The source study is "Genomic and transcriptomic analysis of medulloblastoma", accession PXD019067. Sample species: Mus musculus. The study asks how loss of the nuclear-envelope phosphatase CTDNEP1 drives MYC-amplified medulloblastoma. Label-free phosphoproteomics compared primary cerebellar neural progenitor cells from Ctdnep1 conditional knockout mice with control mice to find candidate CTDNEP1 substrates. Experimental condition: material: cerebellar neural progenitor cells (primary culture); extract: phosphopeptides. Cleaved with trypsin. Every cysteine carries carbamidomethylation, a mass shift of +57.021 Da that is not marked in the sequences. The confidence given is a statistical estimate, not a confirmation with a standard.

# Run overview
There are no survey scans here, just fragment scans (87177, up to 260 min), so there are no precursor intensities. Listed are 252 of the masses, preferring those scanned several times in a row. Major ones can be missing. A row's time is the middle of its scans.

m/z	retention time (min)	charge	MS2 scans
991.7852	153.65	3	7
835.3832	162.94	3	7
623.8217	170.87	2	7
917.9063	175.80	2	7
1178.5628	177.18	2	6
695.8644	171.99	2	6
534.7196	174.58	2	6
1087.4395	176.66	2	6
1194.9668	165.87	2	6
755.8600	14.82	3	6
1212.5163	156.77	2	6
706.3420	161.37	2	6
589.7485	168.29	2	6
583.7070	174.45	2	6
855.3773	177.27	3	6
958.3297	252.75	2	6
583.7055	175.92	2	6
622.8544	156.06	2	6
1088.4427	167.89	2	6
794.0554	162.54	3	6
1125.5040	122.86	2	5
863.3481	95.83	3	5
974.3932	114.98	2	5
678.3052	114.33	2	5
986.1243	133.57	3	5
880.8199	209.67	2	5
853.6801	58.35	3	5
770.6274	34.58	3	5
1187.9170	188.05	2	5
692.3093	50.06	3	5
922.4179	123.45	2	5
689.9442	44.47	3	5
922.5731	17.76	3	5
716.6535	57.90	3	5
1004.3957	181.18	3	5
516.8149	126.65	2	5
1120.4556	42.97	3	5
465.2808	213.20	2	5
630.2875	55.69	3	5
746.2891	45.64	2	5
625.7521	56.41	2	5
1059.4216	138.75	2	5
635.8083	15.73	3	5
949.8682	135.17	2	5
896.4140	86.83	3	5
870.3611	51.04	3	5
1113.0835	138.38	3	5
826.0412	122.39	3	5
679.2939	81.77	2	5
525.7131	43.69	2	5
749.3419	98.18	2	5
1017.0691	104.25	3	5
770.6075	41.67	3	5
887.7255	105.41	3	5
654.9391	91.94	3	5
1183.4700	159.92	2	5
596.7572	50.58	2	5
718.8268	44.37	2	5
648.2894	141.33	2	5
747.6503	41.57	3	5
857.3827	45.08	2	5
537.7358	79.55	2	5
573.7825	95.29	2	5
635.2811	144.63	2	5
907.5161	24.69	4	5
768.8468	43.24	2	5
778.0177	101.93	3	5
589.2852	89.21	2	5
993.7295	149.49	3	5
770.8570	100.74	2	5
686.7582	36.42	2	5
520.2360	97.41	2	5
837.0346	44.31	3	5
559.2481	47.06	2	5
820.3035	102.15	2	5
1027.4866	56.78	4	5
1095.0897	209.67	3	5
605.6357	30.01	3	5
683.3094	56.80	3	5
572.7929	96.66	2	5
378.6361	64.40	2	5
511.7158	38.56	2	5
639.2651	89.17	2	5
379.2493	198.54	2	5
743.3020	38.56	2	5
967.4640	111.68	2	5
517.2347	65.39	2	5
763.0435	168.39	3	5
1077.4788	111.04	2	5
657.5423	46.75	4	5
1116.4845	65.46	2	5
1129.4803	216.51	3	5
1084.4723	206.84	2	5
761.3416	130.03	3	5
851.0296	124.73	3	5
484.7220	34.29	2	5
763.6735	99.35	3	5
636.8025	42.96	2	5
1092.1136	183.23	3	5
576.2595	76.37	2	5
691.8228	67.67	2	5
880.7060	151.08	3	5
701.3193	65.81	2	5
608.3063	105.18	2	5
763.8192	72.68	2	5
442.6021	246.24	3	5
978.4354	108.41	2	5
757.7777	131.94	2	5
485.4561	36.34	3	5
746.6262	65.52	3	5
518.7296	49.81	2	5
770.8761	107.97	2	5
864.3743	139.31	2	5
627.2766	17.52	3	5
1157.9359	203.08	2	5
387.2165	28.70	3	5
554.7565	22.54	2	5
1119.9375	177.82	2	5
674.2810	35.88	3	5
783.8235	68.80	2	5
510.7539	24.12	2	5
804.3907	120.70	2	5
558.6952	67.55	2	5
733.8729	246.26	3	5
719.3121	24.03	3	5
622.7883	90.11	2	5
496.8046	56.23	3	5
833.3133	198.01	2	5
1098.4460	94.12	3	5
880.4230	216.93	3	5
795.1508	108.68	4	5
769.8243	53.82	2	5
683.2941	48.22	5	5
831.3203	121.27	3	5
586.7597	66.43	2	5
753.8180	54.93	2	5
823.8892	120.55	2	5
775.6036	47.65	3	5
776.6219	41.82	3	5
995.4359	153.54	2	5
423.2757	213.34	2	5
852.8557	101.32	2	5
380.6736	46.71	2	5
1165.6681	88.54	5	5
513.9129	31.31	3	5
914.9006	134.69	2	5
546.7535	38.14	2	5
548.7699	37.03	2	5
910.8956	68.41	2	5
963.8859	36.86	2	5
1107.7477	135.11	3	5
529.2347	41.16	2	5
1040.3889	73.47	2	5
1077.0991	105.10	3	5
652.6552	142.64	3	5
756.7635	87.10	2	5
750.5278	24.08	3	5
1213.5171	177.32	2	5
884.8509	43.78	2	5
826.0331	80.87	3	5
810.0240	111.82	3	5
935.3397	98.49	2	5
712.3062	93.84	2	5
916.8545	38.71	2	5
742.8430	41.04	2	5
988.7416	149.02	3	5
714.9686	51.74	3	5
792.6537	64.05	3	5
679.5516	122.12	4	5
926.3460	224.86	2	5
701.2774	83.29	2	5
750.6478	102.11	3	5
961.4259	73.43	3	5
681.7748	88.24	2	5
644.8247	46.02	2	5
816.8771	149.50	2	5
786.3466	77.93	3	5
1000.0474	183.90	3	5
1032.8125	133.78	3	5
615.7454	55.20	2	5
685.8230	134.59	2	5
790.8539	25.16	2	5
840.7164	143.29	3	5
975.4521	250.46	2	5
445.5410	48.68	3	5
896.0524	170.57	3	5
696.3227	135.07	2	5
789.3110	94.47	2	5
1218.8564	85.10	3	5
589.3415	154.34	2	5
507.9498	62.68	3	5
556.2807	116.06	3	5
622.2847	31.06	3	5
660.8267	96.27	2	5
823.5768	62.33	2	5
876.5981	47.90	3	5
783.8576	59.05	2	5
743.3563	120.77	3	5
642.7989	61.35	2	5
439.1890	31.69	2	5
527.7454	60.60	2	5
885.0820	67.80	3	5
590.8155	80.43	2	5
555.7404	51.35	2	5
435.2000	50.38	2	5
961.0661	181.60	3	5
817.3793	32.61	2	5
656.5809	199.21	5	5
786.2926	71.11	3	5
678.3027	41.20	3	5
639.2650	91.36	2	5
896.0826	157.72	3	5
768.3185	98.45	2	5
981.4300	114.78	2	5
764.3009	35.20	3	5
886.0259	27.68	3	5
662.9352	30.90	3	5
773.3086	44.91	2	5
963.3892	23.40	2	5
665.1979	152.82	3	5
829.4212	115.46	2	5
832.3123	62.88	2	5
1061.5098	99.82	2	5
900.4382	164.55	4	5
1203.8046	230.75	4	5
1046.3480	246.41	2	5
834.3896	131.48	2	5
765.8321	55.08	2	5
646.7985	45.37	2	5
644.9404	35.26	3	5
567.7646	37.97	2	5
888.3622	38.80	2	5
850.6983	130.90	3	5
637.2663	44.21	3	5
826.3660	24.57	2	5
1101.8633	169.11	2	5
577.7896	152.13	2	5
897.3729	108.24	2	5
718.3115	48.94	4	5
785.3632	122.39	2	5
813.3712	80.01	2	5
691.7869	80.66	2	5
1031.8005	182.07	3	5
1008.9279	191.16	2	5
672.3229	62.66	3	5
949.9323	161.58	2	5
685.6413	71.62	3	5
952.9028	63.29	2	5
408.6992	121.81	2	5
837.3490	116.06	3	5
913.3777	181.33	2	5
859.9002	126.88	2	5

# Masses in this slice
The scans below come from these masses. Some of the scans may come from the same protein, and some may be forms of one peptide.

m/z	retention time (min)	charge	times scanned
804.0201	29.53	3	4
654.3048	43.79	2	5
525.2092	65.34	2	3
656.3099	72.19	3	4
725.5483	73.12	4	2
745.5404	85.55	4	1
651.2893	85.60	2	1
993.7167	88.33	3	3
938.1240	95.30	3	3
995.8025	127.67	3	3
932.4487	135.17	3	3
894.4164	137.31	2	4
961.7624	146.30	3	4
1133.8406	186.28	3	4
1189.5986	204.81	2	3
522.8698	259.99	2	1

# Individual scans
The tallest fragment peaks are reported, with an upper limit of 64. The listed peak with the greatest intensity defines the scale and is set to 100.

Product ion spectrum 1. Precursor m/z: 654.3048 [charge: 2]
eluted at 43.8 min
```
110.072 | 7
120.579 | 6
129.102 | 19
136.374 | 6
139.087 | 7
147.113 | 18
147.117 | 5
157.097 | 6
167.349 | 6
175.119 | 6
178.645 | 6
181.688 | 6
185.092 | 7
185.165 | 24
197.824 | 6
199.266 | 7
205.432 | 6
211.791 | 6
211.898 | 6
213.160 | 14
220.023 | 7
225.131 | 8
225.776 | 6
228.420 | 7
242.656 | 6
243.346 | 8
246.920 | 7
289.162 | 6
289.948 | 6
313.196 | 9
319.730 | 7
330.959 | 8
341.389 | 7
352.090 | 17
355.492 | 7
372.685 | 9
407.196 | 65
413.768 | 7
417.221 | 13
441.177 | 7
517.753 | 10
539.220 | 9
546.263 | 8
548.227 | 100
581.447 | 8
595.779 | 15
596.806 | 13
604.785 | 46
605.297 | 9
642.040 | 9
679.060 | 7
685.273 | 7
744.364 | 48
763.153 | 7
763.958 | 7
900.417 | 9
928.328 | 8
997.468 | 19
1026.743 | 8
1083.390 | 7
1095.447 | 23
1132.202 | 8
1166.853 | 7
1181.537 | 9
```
Fragment ions: 175.119 [y1 +R]; 289.162 [y3 +GG]; 417.221 [y4 +Q]; 546.263 [y5 +E]; 744.364 [y7 +PT]; 372.685 [y7++]; 1095.447 [y10 +PSS(+79.97)]; 548.227 [y10++]; 213.160 [b2 +IV]; 407.196 [y8-H3PO4++]; 900.417 [y9-H3PO4]; 997.468 [y10-H3PO4]; 539.220 [y10-H2O++]; 185.165 [a2]; 157.097 [internal PS-CO]; 185.092 [internal PS]; 352.090 [internal PSS(+79.97)]
Putative IDs: {"IVPSS(+79.97)PTEQGGR": 0.95, "IVPS(+79.97)SPTEQGGR": 0.05}
Source protein: TP53-binding protein 1 (Tp53bp1, P70399)

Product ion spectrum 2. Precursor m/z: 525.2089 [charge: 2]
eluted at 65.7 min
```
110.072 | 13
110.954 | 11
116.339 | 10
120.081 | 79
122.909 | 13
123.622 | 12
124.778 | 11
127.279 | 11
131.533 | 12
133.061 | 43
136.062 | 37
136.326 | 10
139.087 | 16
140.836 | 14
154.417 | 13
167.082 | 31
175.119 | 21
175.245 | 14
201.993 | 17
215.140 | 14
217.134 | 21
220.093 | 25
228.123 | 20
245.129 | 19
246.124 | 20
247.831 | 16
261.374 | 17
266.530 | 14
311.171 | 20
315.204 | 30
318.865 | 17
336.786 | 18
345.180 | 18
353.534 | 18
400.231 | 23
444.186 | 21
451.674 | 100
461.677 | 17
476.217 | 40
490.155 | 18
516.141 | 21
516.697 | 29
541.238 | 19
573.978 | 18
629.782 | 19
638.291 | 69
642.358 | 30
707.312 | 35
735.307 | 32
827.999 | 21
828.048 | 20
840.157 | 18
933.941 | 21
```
Fragment ions: 133.061 [y1 +N]; 220.093 [y2 +S]; 444.186 [y4 +HS]; 541.238 [y5 +P]; 638.291 [y6 +P]; 451.674 [y8++ +PS(+79.97)]; 245.129 [b2 +FP]; 707.312 [y7-H3PO4]; 217.134 [a2]; 476.217 [precursor-H3PO4++]; 516.697 [precursor-NH3++]; 110.072 [immonium H]; 120.081 [immonium F]
Putative IDs: {"FPS(+79.97)PPHSSN": 0.99}
Source protein: Protein kinase C binding protein 1 (Zmynd8, Q80Y82)

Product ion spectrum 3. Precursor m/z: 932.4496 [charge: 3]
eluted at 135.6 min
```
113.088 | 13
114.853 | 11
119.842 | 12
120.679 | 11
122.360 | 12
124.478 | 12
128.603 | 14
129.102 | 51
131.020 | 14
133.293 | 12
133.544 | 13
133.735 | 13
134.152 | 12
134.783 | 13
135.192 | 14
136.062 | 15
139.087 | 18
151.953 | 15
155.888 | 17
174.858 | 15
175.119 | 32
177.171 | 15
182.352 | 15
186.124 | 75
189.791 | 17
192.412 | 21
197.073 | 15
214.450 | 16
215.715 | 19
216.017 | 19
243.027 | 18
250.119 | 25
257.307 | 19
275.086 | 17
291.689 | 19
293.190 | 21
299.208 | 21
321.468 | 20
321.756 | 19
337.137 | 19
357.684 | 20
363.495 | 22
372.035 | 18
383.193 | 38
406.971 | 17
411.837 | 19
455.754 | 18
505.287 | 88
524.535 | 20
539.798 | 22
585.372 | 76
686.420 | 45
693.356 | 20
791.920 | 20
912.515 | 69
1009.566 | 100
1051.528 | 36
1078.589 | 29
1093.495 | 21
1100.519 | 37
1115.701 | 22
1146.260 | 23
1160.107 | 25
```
Fragment ions: 175.119 [y1 +R]; 585.372 [y5]; 293.190 [y5++]; 686.420 [y6 +T]; 912.515 [y8 +PE]; 1009.566 [y9 +P]; 505.287 [y9++]; 1100.519 [y21++]; 693.356 [b7]; 186.124 [y3-H2O++]; 1078.589 [y10-H3PO4]; 539.798 [y10-H3PO4++]; 1051.528 [y21-H3PO4++]; 299.208 [internal IGK]
Putative IDs: {"(-17.03)-QDAIGKPPPSSTSAGNQS(+79.97)PPETPVLTR": 0.85}
Source protein: Protein kinase C binding protein 1 (Zmynd8, Q80Y82)

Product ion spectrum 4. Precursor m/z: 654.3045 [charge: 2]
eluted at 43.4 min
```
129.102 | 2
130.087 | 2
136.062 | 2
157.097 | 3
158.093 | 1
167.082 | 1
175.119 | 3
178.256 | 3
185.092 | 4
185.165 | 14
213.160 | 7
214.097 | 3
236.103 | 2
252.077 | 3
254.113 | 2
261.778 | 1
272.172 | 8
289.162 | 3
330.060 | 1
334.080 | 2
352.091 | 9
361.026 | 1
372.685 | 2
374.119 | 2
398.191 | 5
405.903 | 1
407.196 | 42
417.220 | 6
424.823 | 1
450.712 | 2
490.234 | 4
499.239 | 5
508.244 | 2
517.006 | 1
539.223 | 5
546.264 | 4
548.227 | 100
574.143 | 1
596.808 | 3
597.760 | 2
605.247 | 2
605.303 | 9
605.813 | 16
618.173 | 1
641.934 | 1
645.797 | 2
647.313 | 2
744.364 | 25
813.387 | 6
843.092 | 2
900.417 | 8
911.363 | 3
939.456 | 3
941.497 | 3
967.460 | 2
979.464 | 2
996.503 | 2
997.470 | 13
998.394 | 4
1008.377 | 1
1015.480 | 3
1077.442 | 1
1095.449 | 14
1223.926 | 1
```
The same precursor as scan 1 and at about the same time. The peaks in common include scan 1's y1, y3, y4, y5, y7, y7++, y10 and y10++.
Fragment ions: 175.119 [y1 +R]; 289.162 [y3 +GG]; 417.220 [y4 +Q]; 546.264 [y5 +E]; 647.313 [y6 +T]; 744.364 [y7 +P]; 372.685 [y7++]; 911.363 [y8 +S(+79.97)]; 998.394 [y9 +S]; 1095.449 [y10 +P]; 548.227 [y10++]; 597.760 [y11++ +V]; 213.160 [b2 +IV]; 158.093 [y1-NH3]; 813.387 [y8-H3PO4]; 407.196 [y8-H3PO4++]; 900.417 [y9-H3PO4]; 450.712 [y9-H3PO4++]; 997.470 [y10-H3PO4]; 1077.442 [y10-H2O]; 499.239 [y10-H3PO4++]; 539.223 [y10-H2O++]; 185.165 [a2]; 645.797 [precursor-NH3++]; 157.097 [internal PS-CO]; 167.082 [internal PS-H2O]; 185.092 [internal PS]; 334.080 [internal PSS(+79.97)-H2O]; 352.091 [internal PSS(+79.97)]
Putative IDs: {"IVPSS(+79.97)PTEQGGR": 0.99}
Source protein: TP53-binding protein 1 (Tp53bp1, P70399)

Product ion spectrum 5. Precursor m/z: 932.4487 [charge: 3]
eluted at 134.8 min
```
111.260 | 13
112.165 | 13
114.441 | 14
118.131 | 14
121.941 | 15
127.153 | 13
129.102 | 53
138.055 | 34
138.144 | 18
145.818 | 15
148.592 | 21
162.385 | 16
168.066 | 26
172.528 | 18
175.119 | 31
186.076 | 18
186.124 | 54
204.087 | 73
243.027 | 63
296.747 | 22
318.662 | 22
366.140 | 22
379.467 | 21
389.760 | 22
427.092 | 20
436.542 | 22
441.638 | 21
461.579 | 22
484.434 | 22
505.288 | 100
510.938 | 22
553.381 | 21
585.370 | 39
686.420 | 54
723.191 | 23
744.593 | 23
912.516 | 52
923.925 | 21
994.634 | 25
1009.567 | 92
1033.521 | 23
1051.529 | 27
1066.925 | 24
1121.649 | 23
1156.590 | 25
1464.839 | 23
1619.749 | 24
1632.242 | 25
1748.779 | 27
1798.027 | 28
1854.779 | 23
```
Fragment ions: 175.119 [y1 +R]; 585.370 [y5]; 686.420 [y6 +T]; 912.516 [y8 +PE]; 1009.567 [y9 +P]; 505.288 [y9++]; 186.124 [y3-H2O++]; 1051.529 [y21-H3PO4++]
Putative IDs: {"(-17.03)-QDAIGKPPPSSTSAGNQS(+79.97)PPETPVLTR": 0.45, "(-17.03)-QDAIGKPPPS(+79.97)STSAGNQSPPETPVLTR": 0.15, "(-17.03)-QDAIGKPPPSSTS(+79.97)AGNQSPPETPVLTR": 0.10, "(-17.03)-QDAIGKPPPSS(+79.97)TSAGNQSPPETPVLTR": 0.10}
Source protein: Protein kinase C binding protein 1 (Zmynd8, Q80Y82)

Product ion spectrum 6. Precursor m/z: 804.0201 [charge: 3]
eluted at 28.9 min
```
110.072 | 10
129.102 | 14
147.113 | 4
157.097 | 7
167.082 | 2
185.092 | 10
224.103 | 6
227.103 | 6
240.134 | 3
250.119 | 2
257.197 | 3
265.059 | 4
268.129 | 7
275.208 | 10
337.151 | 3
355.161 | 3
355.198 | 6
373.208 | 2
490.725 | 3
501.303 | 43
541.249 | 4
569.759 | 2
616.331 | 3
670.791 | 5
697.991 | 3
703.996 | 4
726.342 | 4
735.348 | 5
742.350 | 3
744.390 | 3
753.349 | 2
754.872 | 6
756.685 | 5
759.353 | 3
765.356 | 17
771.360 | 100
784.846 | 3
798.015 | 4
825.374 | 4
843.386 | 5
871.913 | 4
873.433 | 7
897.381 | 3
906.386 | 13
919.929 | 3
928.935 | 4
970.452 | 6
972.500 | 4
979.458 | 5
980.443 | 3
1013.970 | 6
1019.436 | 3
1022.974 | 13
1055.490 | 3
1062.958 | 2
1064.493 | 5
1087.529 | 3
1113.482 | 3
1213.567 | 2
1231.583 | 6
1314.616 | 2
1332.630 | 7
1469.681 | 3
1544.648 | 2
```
Fragment ions: 147.113 [y1 +K]; 275.208 [y2 +K]; 501.303 [y4 +PE]; 616.331 [y5 +D]; 744.390 [y6 +Q]; 873.433 [y7 +E]; 972.500 [y8 +V]; 1087.529 [y9 +D]; 1231.583 [y11 +GS]; 1332.630 [y12 +T]; 1469.681 [y13 +H]; 735.348 [y13++]; 871.913 [y16++ +SSV]; 928.935 [y17++ +N]; 979.458 [y18++ +T]; 1062.958 [y19++ +S(+79.97)]; 1113.482 [y20++ +T]; 185.092 [b2 +SP]; 129.102 [y1-H2O]; 257.197 [y2-H2O]; 1213.567 [y11-H2O]; 1314.616 [y12-H2O]; 726.342 [y13-H2O++]; 919.929 [y17-H2O++]; 970.452 [y18-H2O++]; 1013.970 [y19-H3PO4++]; 1064.493 [y20-H3PO4++]; 167.082 [b2-H2O]; 268.129 [b3-H2O]; 355.161 [b4-H3PO4]; 843.386 [b9-H3PO4]; 980.443 [b10-H3PO4]; 490.725 [b10-H3PO4++]; 541.249 [b11-H3PO4++]; 569.759 [b12-H3PO4++]; 670.791 [b14-H3PO4++]; 784.846 [b16-H3PO4++]; 906.386 [b18-H3PO4++]; 1019.436 [b20-H3PO4++]; 157.097 [a2]; 771.360 [precursor-H3PO4+++]; 798.015 [precursor-H2O+++]; 227.103 [internal PE]; 355.198 [internal PEK]; 110.072 [immonium H]
Putative IDs: {"SPTS(+79.97)TNSSVHTGSDVEQDPEKK": 0.45, "SPTST(+79.97)NSSVHTGSDVEQDPEKK": 0.25, "SPT(+79.97)STNSSVHTGSDVEQDPEKK": 0.10, "SPTSTNS(+79.97)SVHTGSDVEQDPEKK": 0.05}
Source protein: Protein kinase C binding protein 1 (Zmynd8, Q80Y82)

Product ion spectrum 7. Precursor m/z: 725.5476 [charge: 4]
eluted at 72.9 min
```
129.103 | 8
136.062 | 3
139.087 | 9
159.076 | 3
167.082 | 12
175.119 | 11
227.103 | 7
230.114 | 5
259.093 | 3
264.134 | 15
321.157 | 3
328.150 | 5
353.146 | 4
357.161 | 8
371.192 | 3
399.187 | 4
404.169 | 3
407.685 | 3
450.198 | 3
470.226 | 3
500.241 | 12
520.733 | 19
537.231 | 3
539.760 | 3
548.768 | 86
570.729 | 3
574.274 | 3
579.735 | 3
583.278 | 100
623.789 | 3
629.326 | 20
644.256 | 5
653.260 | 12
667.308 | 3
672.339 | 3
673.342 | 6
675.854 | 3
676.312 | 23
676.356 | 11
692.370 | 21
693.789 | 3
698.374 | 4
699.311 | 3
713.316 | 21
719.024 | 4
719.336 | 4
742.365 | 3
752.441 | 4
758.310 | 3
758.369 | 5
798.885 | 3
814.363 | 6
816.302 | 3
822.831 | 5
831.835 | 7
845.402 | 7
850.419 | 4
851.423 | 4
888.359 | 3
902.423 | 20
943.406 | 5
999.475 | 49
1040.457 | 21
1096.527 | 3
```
Fragment ions: 175.119 [y1 +R]; 713.316 [y6]; 357.161 [y6++]; 814.363 [y7 +T]; 407.685 [y7++]; 943.406 [y8 +E]; 1040.457 [y9 +P]; 520.733 [y9++]; 699.311 [y12++ +EEV]; 404.169 [b3 +EHH]; 816.302 [b14++]; 653.260 [b12-H3PO4++]; 831.835 [b15-H3PO4++]
Putative IDs: {"EHHPEEGFS(+79.97)GSEVEEVPETPCGSHR": 0.45, "EHHPEEGFSGS(+79.97)EVEEVPETPCGSHR": 0.45}
Source protein: TP53-binding protein 1 (Tp53bp1, P70399)

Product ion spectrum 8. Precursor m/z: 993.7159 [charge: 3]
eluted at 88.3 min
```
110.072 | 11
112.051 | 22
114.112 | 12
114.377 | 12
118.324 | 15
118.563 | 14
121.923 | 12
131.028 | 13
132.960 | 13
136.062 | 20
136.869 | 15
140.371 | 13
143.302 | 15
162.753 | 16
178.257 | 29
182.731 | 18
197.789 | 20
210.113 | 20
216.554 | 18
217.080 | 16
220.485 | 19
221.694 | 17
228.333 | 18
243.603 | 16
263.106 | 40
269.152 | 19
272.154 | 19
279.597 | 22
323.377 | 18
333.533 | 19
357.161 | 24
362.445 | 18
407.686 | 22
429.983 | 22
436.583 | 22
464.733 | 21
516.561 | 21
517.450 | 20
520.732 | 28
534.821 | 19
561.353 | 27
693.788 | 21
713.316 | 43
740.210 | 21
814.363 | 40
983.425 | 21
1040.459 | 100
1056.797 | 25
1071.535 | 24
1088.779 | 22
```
Fragment ions: 713.316 [y6]; 357.161 [y6++]; 814.363 [y7 +T]; 407.686 [y7++]; 1040.459 [y9 +PE]; 520.732 [y9++]; 110.072 [immonium H]
Putative IDs: {"EHHPEEGFS(+79.97)GS(+79.97)EVEEVPETPCGSHR": 0.60}
Source protein: TP53-binding protein 1 (Tp53bp1, P70399), if the peptide is right

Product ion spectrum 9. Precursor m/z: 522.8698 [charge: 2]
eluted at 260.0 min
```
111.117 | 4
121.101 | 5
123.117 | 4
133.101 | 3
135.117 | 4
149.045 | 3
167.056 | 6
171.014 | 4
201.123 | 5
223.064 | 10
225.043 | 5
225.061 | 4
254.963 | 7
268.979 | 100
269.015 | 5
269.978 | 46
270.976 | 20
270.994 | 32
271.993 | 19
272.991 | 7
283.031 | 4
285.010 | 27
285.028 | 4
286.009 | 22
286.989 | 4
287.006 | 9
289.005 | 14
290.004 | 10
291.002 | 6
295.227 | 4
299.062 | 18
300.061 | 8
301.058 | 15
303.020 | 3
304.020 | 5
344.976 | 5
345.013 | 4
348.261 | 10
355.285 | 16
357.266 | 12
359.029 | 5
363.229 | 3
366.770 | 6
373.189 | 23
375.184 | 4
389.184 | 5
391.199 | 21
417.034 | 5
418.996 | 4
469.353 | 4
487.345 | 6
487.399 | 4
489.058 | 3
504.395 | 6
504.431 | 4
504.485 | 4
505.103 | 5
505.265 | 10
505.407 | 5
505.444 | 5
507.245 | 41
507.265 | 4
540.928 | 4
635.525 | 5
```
Fragment ions: -
Putative IDs: unassigned

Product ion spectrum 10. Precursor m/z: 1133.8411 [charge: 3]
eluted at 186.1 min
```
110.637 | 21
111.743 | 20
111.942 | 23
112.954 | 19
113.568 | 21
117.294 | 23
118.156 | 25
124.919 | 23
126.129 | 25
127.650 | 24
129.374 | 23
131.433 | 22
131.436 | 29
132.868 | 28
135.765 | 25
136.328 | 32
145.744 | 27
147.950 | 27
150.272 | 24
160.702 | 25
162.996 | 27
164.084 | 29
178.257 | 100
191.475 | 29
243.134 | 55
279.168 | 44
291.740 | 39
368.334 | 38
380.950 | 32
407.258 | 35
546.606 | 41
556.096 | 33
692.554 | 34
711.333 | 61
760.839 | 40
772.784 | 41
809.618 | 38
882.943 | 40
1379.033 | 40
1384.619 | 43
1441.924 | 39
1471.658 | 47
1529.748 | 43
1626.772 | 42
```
Fragment ions: 711.333 [y6]; 1384.619 [y12]; 1471.658 [y13 +S]; 243.134 [b2 +EL]
Putative IDs: {"ELLEEGPQVQPSS(+79.97)EPEVSSTQEDLFDQSSK": 0.30, "ELLEEGPQVQPS(+79.97)SEPEVSSTQEDLFDQSSK": 0.30}
Source protein: TP53-binding protein 1 (Tp53bp1, P70399), if the peptide is right

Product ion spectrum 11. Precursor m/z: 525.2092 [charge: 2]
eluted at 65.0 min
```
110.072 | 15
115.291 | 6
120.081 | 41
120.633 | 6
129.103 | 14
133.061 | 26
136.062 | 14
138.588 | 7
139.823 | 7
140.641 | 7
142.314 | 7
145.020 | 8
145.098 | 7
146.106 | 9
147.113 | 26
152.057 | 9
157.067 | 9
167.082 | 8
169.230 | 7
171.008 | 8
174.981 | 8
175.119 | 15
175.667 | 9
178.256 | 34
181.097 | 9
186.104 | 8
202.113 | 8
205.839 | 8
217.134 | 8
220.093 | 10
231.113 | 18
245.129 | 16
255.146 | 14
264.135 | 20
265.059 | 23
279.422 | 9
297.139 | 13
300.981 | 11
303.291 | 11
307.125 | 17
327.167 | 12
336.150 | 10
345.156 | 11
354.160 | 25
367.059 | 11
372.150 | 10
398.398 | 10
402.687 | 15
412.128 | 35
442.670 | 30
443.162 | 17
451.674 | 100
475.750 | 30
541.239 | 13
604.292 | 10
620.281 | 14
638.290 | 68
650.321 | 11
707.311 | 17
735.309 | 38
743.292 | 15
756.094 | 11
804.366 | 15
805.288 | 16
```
Same precursor as scan 2. The peaks in common include that scan's b2, y1, y2, y5, y6 and y8++.
Fragment ions: 133.061 [y1 +N]; 220.093 [y2 +S]; 307.125 [y3 +S]; 541.239 [y5 +PH]; 638.290 [y6 +P]; 805.288 [y7 +S(+79.97)]; 451.674 [y8++ +P]; 245.129 [b2 +FP]; 412.128 [b3 +S(+79.97)]; 743.292 [b6 +PPH]; 372.150 [b6++]; 620.281 [y6-H2O]; 707.311 [y7-H3PO4]; 354.160 [y7-H3PO4++]; 804.366 [y8-H3PO4]; 402.687 [y8-H3PO4++]; 442.670 [y8-H2O++]; 443.162 [y8-NH3++]; 217.134 [a2]; 265.059 [internal PS(+79.97)]; 110.072 [immonium H]; 120.081 [immonium F]
Putative IDs: {"FPS(+79.97)PPHSSN": 0.99}
Source protein: Protein kinase C binding protein 1 (Zmynd8, Q80Y82)

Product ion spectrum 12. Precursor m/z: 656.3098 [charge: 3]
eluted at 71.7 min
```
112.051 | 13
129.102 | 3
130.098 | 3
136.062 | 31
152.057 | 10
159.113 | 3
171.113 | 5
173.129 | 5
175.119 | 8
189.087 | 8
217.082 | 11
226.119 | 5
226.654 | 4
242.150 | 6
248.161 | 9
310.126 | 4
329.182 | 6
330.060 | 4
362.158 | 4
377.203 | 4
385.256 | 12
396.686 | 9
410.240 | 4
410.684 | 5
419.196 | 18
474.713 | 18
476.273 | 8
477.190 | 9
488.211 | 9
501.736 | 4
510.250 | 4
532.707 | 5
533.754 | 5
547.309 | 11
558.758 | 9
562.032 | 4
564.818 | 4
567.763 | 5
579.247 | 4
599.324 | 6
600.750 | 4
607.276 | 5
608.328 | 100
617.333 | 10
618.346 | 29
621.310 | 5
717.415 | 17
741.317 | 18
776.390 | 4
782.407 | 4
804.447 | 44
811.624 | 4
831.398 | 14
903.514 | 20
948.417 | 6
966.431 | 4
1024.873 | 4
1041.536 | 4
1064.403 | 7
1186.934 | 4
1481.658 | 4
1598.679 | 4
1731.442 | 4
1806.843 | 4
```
Fragment ions: 248.161 [y2 +TK]; 377.203 [y3 +E]; 476.273 [y4 +V]; 547.309 [y5 +A]; 618.346 [y6 +A]; 717.415 [y7 +V]; 804.447 [y8 +S]; 903.514 [y9 +V]; 564.818 [y11++ +PQ]; 217.082 [b2 +SE]; 488.211 [b4 +DR]; 1064.403 [b9]; 532.707 [b9++]; 129.102 [y1-H2O]; 599.324 [y12-H3PO4++]; 741.317 [b7-H3PO4]; 966.431 [b9-H3PO4]; 189.087 [a2]; 242.150 [internal VAA]; 329.182 [internal SVAA]
Putative IDs: {"SEDRPSS(+79.97)PQVSVAAVETK": 0.90, "SEDRPS(+79.97)SPQVSVAAVETK": 0.05}
Source protein: TP53-binding protein 1 (Tp53bp1, P70399)

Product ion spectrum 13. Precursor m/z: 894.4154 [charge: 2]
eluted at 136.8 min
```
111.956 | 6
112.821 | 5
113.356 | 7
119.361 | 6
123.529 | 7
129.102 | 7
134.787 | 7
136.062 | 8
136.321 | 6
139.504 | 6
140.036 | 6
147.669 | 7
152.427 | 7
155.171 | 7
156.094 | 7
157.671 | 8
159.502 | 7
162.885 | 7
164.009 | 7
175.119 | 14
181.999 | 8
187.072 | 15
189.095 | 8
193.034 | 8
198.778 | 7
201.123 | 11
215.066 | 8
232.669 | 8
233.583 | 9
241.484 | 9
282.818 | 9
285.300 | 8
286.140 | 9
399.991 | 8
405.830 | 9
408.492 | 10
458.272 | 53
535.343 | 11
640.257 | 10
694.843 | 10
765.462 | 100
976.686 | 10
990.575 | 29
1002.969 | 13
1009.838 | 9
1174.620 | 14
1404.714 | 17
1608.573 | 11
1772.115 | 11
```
Fragment ions: 175.119 [y1 +R]; 458.272 [y4 +PSV]; 765.462 [y7 +PPL]; 990.575 [y9 +PQ]; 187.072 [b2 +DA]; 286.140 [b3 +V]; 1174.620 [y11-H3PO4]; 1404.714 [y13-H3PO4]; 201.123 [internal VT]
Putative IDs: {"DAVTEDS(+79.97)PQPPLPSVR": 0.90}
Source protein: TP53-binding protein 1 (Tp53bp1, P70399)

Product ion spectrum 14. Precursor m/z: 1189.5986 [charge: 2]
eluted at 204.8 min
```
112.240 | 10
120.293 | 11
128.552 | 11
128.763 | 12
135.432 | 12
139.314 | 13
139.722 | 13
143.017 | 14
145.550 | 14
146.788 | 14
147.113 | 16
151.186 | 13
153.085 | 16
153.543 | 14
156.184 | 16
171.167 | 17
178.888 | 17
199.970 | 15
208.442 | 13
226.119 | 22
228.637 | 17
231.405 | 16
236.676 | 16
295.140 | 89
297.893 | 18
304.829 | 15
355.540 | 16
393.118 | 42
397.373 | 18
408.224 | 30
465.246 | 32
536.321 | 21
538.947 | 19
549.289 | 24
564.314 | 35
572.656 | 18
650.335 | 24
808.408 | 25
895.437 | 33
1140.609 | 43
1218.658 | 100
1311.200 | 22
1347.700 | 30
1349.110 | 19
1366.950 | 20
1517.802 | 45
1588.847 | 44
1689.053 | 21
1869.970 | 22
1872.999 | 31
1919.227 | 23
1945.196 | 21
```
Fragment ions: 147.113 [y1 +K]; 549.289 [y5]; 650.335 [y6 +T]; 808.408 [y8 +SA]; 895.437 [y9 +S]; 1218.658 [y12 +PIL]; 1347.700 [y13 +E]; 1517.802 [y15 +GL]; 1588.847 [y16 +A]; 1872.999 [y19 +GVQ]; 393.118 [b3 +S(+79.97)PQ]; 295.140 [b3-H3PO4]; 408.224 [b4-H3PO4]; 465.246 [b5-H3PO4]; 564.314 [b6-H3PO4]; 1140.609 [precursor-H3PO4++]; 226.119 [internal PQ]
Putative IDs: {"S(+79.97)PQLGVQAGLEPILSSATVDSTK": 0.99}
Source protein: Ankyrin repeat and LEM domain-containing protein 2 (Ankle2, Q6P1H6)

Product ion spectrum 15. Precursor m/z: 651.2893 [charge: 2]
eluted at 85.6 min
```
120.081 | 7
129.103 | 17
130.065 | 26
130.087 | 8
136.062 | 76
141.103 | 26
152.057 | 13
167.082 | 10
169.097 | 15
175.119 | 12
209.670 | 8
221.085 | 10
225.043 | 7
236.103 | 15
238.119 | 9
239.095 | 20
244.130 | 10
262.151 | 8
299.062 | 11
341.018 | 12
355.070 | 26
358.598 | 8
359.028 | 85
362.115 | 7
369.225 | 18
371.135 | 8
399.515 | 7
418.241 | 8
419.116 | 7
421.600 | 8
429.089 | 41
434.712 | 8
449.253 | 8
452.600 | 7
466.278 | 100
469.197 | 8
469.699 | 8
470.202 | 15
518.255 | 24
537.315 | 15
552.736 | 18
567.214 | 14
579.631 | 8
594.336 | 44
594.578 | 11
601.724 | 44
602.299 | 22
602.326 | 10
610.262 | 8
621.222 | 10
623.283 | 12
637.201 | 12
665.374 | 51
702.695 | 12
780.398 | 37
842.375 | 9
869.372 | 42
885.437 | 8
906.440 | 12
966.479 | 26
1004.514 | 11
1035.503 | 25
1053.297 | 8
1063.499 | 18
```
Fragment ions: 175.119 [y1 +R]; 369.225 [y3 +PP]; 466.278 [y4 +P]; 537.315 [y5 +A]; 594.336 [y6 +G]; 665.374 [y7 +A]; 780.398 [y8 +D]; 966.479 [y9 +W]; 169.097 [b2 +AP]; 637.201 [b5 +S(+79.97)WD]; 449.253 [y4-NH3]; 1035.503 [y10-H3PO4]; 518.255 [y10-H3PO4++]; 238.119 [b3-H3PO4]; 610.262 [b6-H3PO4]; 141.103 [a2]; 602.299 [precursor-H3PO4++]
Putative IDs: {"APS(+79.97)WDAGAPPPR": 0.99}
Source protein: G protein-regulated inducer of neurite outgrowth 1 (Gprin1, Q3UNH4)

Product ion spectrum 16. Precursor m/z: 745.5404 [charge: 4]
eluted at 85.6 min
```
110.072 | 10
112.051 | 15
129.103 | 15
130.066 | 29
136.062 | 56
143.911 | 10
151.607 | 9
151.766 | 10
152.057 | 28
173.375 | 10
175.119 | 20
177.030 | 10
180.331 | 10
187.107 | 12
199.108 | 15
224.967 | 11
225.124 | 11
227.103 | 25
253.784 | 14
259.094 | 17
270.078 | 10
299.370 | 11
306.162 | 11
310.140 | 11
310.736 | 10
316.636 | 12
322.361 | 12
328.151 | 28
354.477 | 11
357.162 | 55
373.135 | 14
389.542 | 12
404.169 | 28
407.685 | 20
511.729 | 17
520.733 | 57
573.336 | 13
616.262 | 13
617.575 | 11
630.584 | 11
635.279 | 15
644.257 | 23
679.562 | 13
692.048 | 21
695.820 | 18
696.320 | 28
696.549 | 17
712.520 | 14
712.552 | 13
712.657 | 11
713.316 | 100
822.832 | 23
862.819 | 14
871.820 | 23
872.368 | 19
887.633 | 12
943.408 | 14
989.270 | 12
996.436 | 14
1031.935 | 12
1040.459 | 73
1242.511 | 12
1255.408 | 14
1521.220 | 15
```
Fragment ions: 175.119 [y1 +R]; 616.262 [y5]; 713.316 [y6 +P]; 357.162 [y6++]; 407.685 [y7++ +T]; 943.408 [y8 +E]; 1040.459 [y9 +P]; 520.733 [y9++]; 404.169 [b3 +EHH]; 511.729 [y9-H2O++]; 871.820 [b15-H3PO4++]; 310.140 [internal PET-H2O]; 328.151 [internal PET]; 110.072 [immonium H]
Putative IDs: {"EHHPEEGFS(+79.97)GS(+79.97)EVEEVPETPCGSHR": 0.90}
Source protein: TP53-binding protein 1 (Tp53bp1, P70399)

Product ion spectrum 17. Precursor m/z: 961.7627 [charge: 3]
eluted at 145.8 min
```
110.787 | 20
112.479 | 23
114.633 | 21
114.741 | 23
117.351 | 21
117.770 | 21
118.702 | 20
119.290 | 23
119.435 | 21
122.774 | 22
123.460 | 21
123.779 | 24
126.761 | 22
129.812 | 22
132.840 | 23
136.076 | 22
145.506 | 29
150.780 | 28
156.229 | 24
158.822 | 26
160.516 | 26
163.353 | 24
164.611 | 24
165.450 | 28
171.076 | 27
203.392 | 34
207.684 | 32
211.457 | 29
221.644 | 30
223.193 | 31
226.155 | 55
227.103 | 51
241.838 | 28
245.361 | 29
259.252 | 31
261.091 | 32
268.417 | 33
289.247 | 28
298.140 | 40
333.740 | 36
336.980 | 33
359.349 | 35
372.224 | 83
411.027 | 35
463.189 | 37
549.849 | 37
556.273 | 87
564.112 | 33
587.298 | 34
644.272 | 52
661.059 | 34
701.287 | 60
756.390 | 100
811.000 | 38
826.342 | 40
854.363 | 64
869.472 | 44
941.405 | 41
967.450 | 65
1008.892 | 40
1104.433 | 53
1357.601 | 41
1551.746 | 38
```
Fragment ions: 372.224 [y3 +PQK]; 854.363 [y7]; 967.450 [y8 +I]; 298.140 [b3 +EAP]; 941.405 [b8]; 701.287 [b12++]; 556.273 [y5-H3PO4]; 756.390 [y7-H3PO4]; 869.472 [y8-H3PO4]; 826.342 [b7-H2O]; 644.272 [internal PKEEC]
Putative IDs: {"EAPKEECPEAMEVETSVISIDS(+79.97)PQK": 0.90}
Source protein: TP53-binding protein 1 (Tp53bp1, P70399)

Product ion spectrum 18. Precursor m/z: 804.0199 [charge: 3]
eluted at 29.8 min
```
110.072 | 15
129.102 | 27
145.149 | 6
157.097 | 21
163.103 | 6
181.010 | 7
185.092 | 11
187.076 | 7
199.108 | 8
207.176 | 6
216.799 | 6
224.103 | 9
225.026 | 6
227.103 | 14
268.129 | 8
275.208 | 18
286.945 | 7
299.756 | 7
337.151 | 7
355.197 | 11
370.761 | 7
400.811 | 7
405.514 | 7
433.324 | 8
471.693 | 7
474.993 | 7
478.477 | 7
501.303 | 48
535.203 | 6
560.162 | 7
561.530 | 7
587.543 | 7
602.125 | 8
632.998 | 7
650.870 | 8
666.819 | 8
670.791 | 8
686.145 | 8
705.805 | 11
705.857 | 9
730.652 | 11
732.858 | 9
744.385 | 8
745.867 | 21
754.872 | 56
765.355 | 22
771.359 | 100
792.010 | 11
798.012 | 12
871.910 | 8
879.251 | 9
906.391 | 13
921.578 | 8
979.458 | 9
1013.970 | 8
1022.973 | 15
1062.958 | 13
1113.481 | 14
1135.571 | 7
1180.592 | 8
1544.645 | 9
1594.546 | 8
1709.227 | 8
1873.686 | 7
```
Fragment ions: 275.208 [y2 +KK]; 501.303 [y4 +PE]; 744.385 [y6 +QD]; 666.819 [y12++]; 871.910 [y16++]; 979.458 [y18++ +TN]; 1062.958 [y19++ +S(+79.97)]; 1113.481 [y20++ +T]; 185.092 [b2 +SP]; 129.102 [y1-H2O]; 1013.970 [y19-H3PO4++]; 268.129 [b3-H2O]; 670.791 [b14-H3PO4++]; 906.391 [b18-H3PO4++]; 157.097 [a2]; 771.359 [precursor-H3PO4+++]; 798.012 [precursor-H2O+++]; 199.108 [internal PT]; 227.103 [internal PE]; 355.197 [internal PEK]; 110.072 [immonium H]
Putative IDs: {"SPTS(+79.97)TNSSVHTGSDVEQDPEKK": 0.65, "SPT(+79.97)STNSSVHTGSDVEQDPEKK": 0.10, "SPTST(+79.97)NSSVHTGSDVEQDPEKK": 0.05}
Source protein: Protein kinase C binding protein 1 (Zmynd8, Q80Y82), if the peptide is right

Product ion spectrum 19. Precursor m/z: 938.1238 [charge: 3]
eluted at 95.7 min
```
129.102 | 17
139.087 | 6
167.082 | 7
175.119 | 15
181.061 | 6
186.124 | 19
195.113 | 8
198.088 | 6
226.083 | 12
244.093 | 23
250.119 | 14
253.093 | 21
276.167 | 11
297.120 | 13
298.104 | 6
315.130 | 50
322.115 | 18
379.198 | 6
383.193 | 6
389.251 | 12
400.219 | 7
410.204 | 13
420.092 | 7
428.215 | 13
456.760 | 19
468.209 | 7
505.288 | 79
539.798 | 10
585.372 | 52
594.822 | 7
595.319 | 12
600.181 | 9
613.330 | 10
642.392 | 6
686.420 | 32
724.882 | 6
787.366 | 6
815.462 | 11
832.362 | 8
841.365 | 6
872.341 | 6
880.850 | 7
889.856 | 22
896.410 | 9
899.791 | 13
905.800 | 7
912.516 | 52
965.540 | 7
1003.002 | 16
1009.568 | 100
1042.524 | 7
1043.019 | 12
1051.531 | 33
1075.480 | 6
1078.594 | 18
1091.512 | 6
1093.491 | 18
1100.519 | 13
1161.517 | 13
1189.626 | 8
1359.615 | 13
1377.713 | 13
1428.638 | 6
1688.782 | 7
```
Compared with scan 3, the neutral mass is about 17.02 Da heavier. Shared peaks include that scan's y1, y5, y6, y8, y9, y9++ and y21++.
Fragment ions: 175.119 [y1 +R]; 276.167 [y2 +T]; 389.251 [y3 +L]; 585.372 [y5 +PV]; 686.420 [y6 +T]; 815.462 [y7 +E]; 912.516 [y8 +P]; 456.760 [y8++]; 1009.568 [y9 +P]; 505.288 [y9++]; 1100.519 [y21++]; 244.093 [b2 +QD]; 315.130 [b3 +A]; 428.215 [b4 +I]; 613.330 [b6 +GK]; 186.124 [y3-H2O++]; 1078.594 [y10-H3PO4]; 539.798 [y10-H3PO4++]; 1377.713 [y13-H3PO4]; 724.882 [y14-H3PO4++]; 1003.002 [y20-H3PO4++]; 1051.531 [y21-H3PO4++]; 1091.512 [y21-H2O++]; 226.083 [b2-H2O]; 297.120 [b3-H2O]; 298.104 [b3-NH3]; 410.204 [b4-H2O]; 468.209 [b5-NH3]; 595.319 [b6-H2O]; 400.219 [a4]; 195.113 [internal PP]; 379.198 [internal PPPS]
Putative IDs: {"QDAIGKPPPSSTSAGNQS(+79.97)PPETPVLTR": 0.99}
Source protein: Protein kinase C binding protein 1 (Zmynd8, Q80Y82)

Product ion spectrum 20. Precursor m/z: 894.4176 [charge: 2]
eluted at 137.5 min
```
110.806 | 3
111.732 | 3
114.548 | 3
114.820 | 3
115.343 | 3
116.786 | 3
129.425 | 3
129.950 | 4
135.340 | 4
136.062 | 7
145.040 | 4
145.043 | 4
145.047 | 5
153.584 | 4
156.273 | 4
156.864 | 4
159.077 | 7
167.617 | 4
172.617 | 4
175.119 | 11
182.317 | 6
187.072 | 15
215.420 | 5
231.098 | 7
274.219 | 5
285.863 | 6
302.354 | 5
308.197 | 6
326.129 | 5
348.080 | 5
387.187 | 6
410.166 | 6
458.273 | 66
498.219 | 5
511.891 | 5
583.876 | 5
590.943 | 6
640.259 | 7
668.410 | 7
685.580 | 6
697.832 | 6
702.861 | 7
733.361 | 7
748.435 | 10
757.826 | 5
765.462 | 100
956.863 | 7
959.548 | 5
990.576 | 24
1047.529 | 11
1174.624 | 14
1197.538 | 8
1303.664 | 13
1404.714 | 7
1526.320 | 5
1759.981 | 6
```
Same precursor as scan 13. Recurring here: scan 13's b2, y1, y4, y7 and y9.
Fragment ions: 175.119 [y1 +R]; 458.273 [y4 +PSV]; 668.410 [y6 +PL]; 765.462 [y7 +P]; 990.576 [y9 +PQ]; 187.072 [b2 +DA]; 387.187 [b4 +VT]; 748.435 [y7-NH3]; 1174.624 [y11-H3PO4]; 1303.664 [y12-H3PO4]; 1404.714 [y13-H3PO4]; 702.861 [y13-H3PO4++]; 498.219 [b5-H2O]; 159.077 [a2]; 231.098 [internal TE]; 308.197 [internal PPL]
Putative IDs: {"DAVTEDS(+79.97)PQPPLPSVR": 0.99}
Source protein: TP53-binding protein 1 (Tp53bp1, P70399)

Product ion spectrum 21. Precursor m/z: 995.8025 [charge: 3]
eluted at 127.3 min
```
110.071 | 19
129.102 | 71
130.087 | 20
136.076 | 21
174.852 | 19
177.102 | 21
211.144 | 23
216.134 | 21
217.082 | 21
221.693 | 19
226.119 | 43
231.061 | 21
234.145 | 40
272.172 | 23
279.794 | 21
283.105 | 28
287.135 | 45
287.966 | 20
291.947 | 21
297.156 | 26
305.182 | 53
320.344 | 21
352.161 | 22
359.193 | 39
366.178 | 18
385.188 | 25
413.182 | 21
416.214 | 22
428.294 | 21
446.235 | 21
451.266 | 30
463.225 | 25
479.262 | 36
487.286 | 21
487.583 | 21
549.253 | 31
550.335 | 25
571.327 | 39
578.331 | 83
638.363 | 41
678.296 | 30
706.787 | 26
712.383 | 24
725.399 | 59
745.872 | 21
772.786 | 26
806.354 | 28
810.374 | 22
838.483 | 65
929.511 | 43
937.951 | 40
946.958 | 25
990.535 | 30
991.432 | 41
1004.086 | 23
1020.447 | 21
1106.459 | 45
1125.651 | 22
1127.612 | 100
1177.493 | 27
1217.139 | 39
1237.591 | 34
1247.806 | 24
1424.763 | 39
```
Fragment ions: 359.193 [y3 +PDK]; 487.286 [y4 +K]; 929.511 [y8]; 1127.612 [y10 +PT]; 712.383 [y13++ +PQA]; 990.535 [y18++]; 287.135 [b3 +TGQ]; 129.102 [y1-H2O]; 130.087 [y1-NH3]
Putative IDs: {"TGQAGS(+79.97)LSGS(+79.97)PKPFSPQAPTPIMTKPDK": 0.30, "TGQAGSLS(+79.97)GS(+79.97)PKPFSPQAPTPIMTKPDK": 0.30, "TGQAGS(+79.97)LS(+79.97)GSPKPFSPQAPTPIMTKPDK": 0.25}
Source protein: Protein kinase C binding protein 1 (Zmynd8, Q80Y82)

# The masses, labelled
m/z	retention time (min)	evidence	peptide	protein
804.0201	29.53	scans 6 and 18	SPTS(+79.97)TNSSVHTGSDVEQDPEKK (uncertain)	Zmynd8, if the peptide is right
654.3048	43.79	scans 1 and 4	IVPSS(+79.97)PTEQGGR	Tp53bp1
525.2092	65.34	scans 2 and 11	FPS(+79.97)PPHSSN	Zmynd8
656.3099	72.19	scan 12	SEDRPSS(+79.97)PQVSVAAVETK (site uncertain)	Tp53bp1
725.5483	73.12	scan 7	EHHPEEGFS(+79.97)GSEVEEVPETPCGSHR (site uncertain)	Tp53bp1
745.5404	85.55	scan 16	EHHPEEGFS(+79.97)GS(+79.97)EVEEVPETPCGSHR	Tp53bp1
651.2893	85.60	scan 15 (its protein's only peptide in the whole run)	APS(+79.97)WDAGAPPPR	Gprin1 (rests on one peptide)
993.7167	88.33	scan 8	EHHPEEGFS(+79.97)GS(+79.97)EVEEVPETPCGSHR (uncertain)	Tp53bp1, if the peptide is right
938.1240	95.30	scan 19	QDAIGKPPPSSTSAGNQS(+79.97)PPETPVLTR	Zmynd8
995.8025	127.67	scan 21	TGQAGS(+79.97)LSGS(+79.97)PKPFSPQAPTPIMTKPDK (site uncertain)	Zmynd8
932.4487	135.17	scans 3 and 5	(-17.03)-QDAIGKPPPSSTSAGNQS(+79.97)PPETPVLTR	Zmynd8
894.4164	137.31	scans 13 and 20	DAVTEDS(+79.97)PQPPLPSVR	Tp53bp1
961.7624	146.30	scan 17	EAPKEECPEAMEVETSVISIDS(+79.97)PQK	Tp53bp1
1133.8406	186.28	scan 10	ELLEEGPQVQPSS(+79.97)EPEVSSTQEDLFDQSSK (only a guess)	Tp53bp1, if the peptide is right
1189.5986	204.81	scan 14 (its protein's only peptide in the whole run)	S(+79.97)PQLGVQAGLEPILSSATVDSTK	Ankle2 (rests on one peptide)
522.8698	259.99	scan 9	unknown	-

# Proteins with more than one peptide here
- Scans 1, 4, 7, 12, 13, 16, 17 and 20: 5 peptides of TP53-binding protein 1 (Tp53bp1, P70399). These scans cover residues 262-279, 378-389, 644-668, 698-722 and 816-831 of its 1969 residues. Scans 8 and 10 may belong here too.
- Scans 2, 3, 5, 6, 11, 19 and 21: 4 peptides of Protein kinase C binding protein 1 (Zmynd8, Q80Y82). These scans cover residues 46-54, 456-477, 505-532 and 766-792 of its 1255 residues. Scan 18 may belong here too.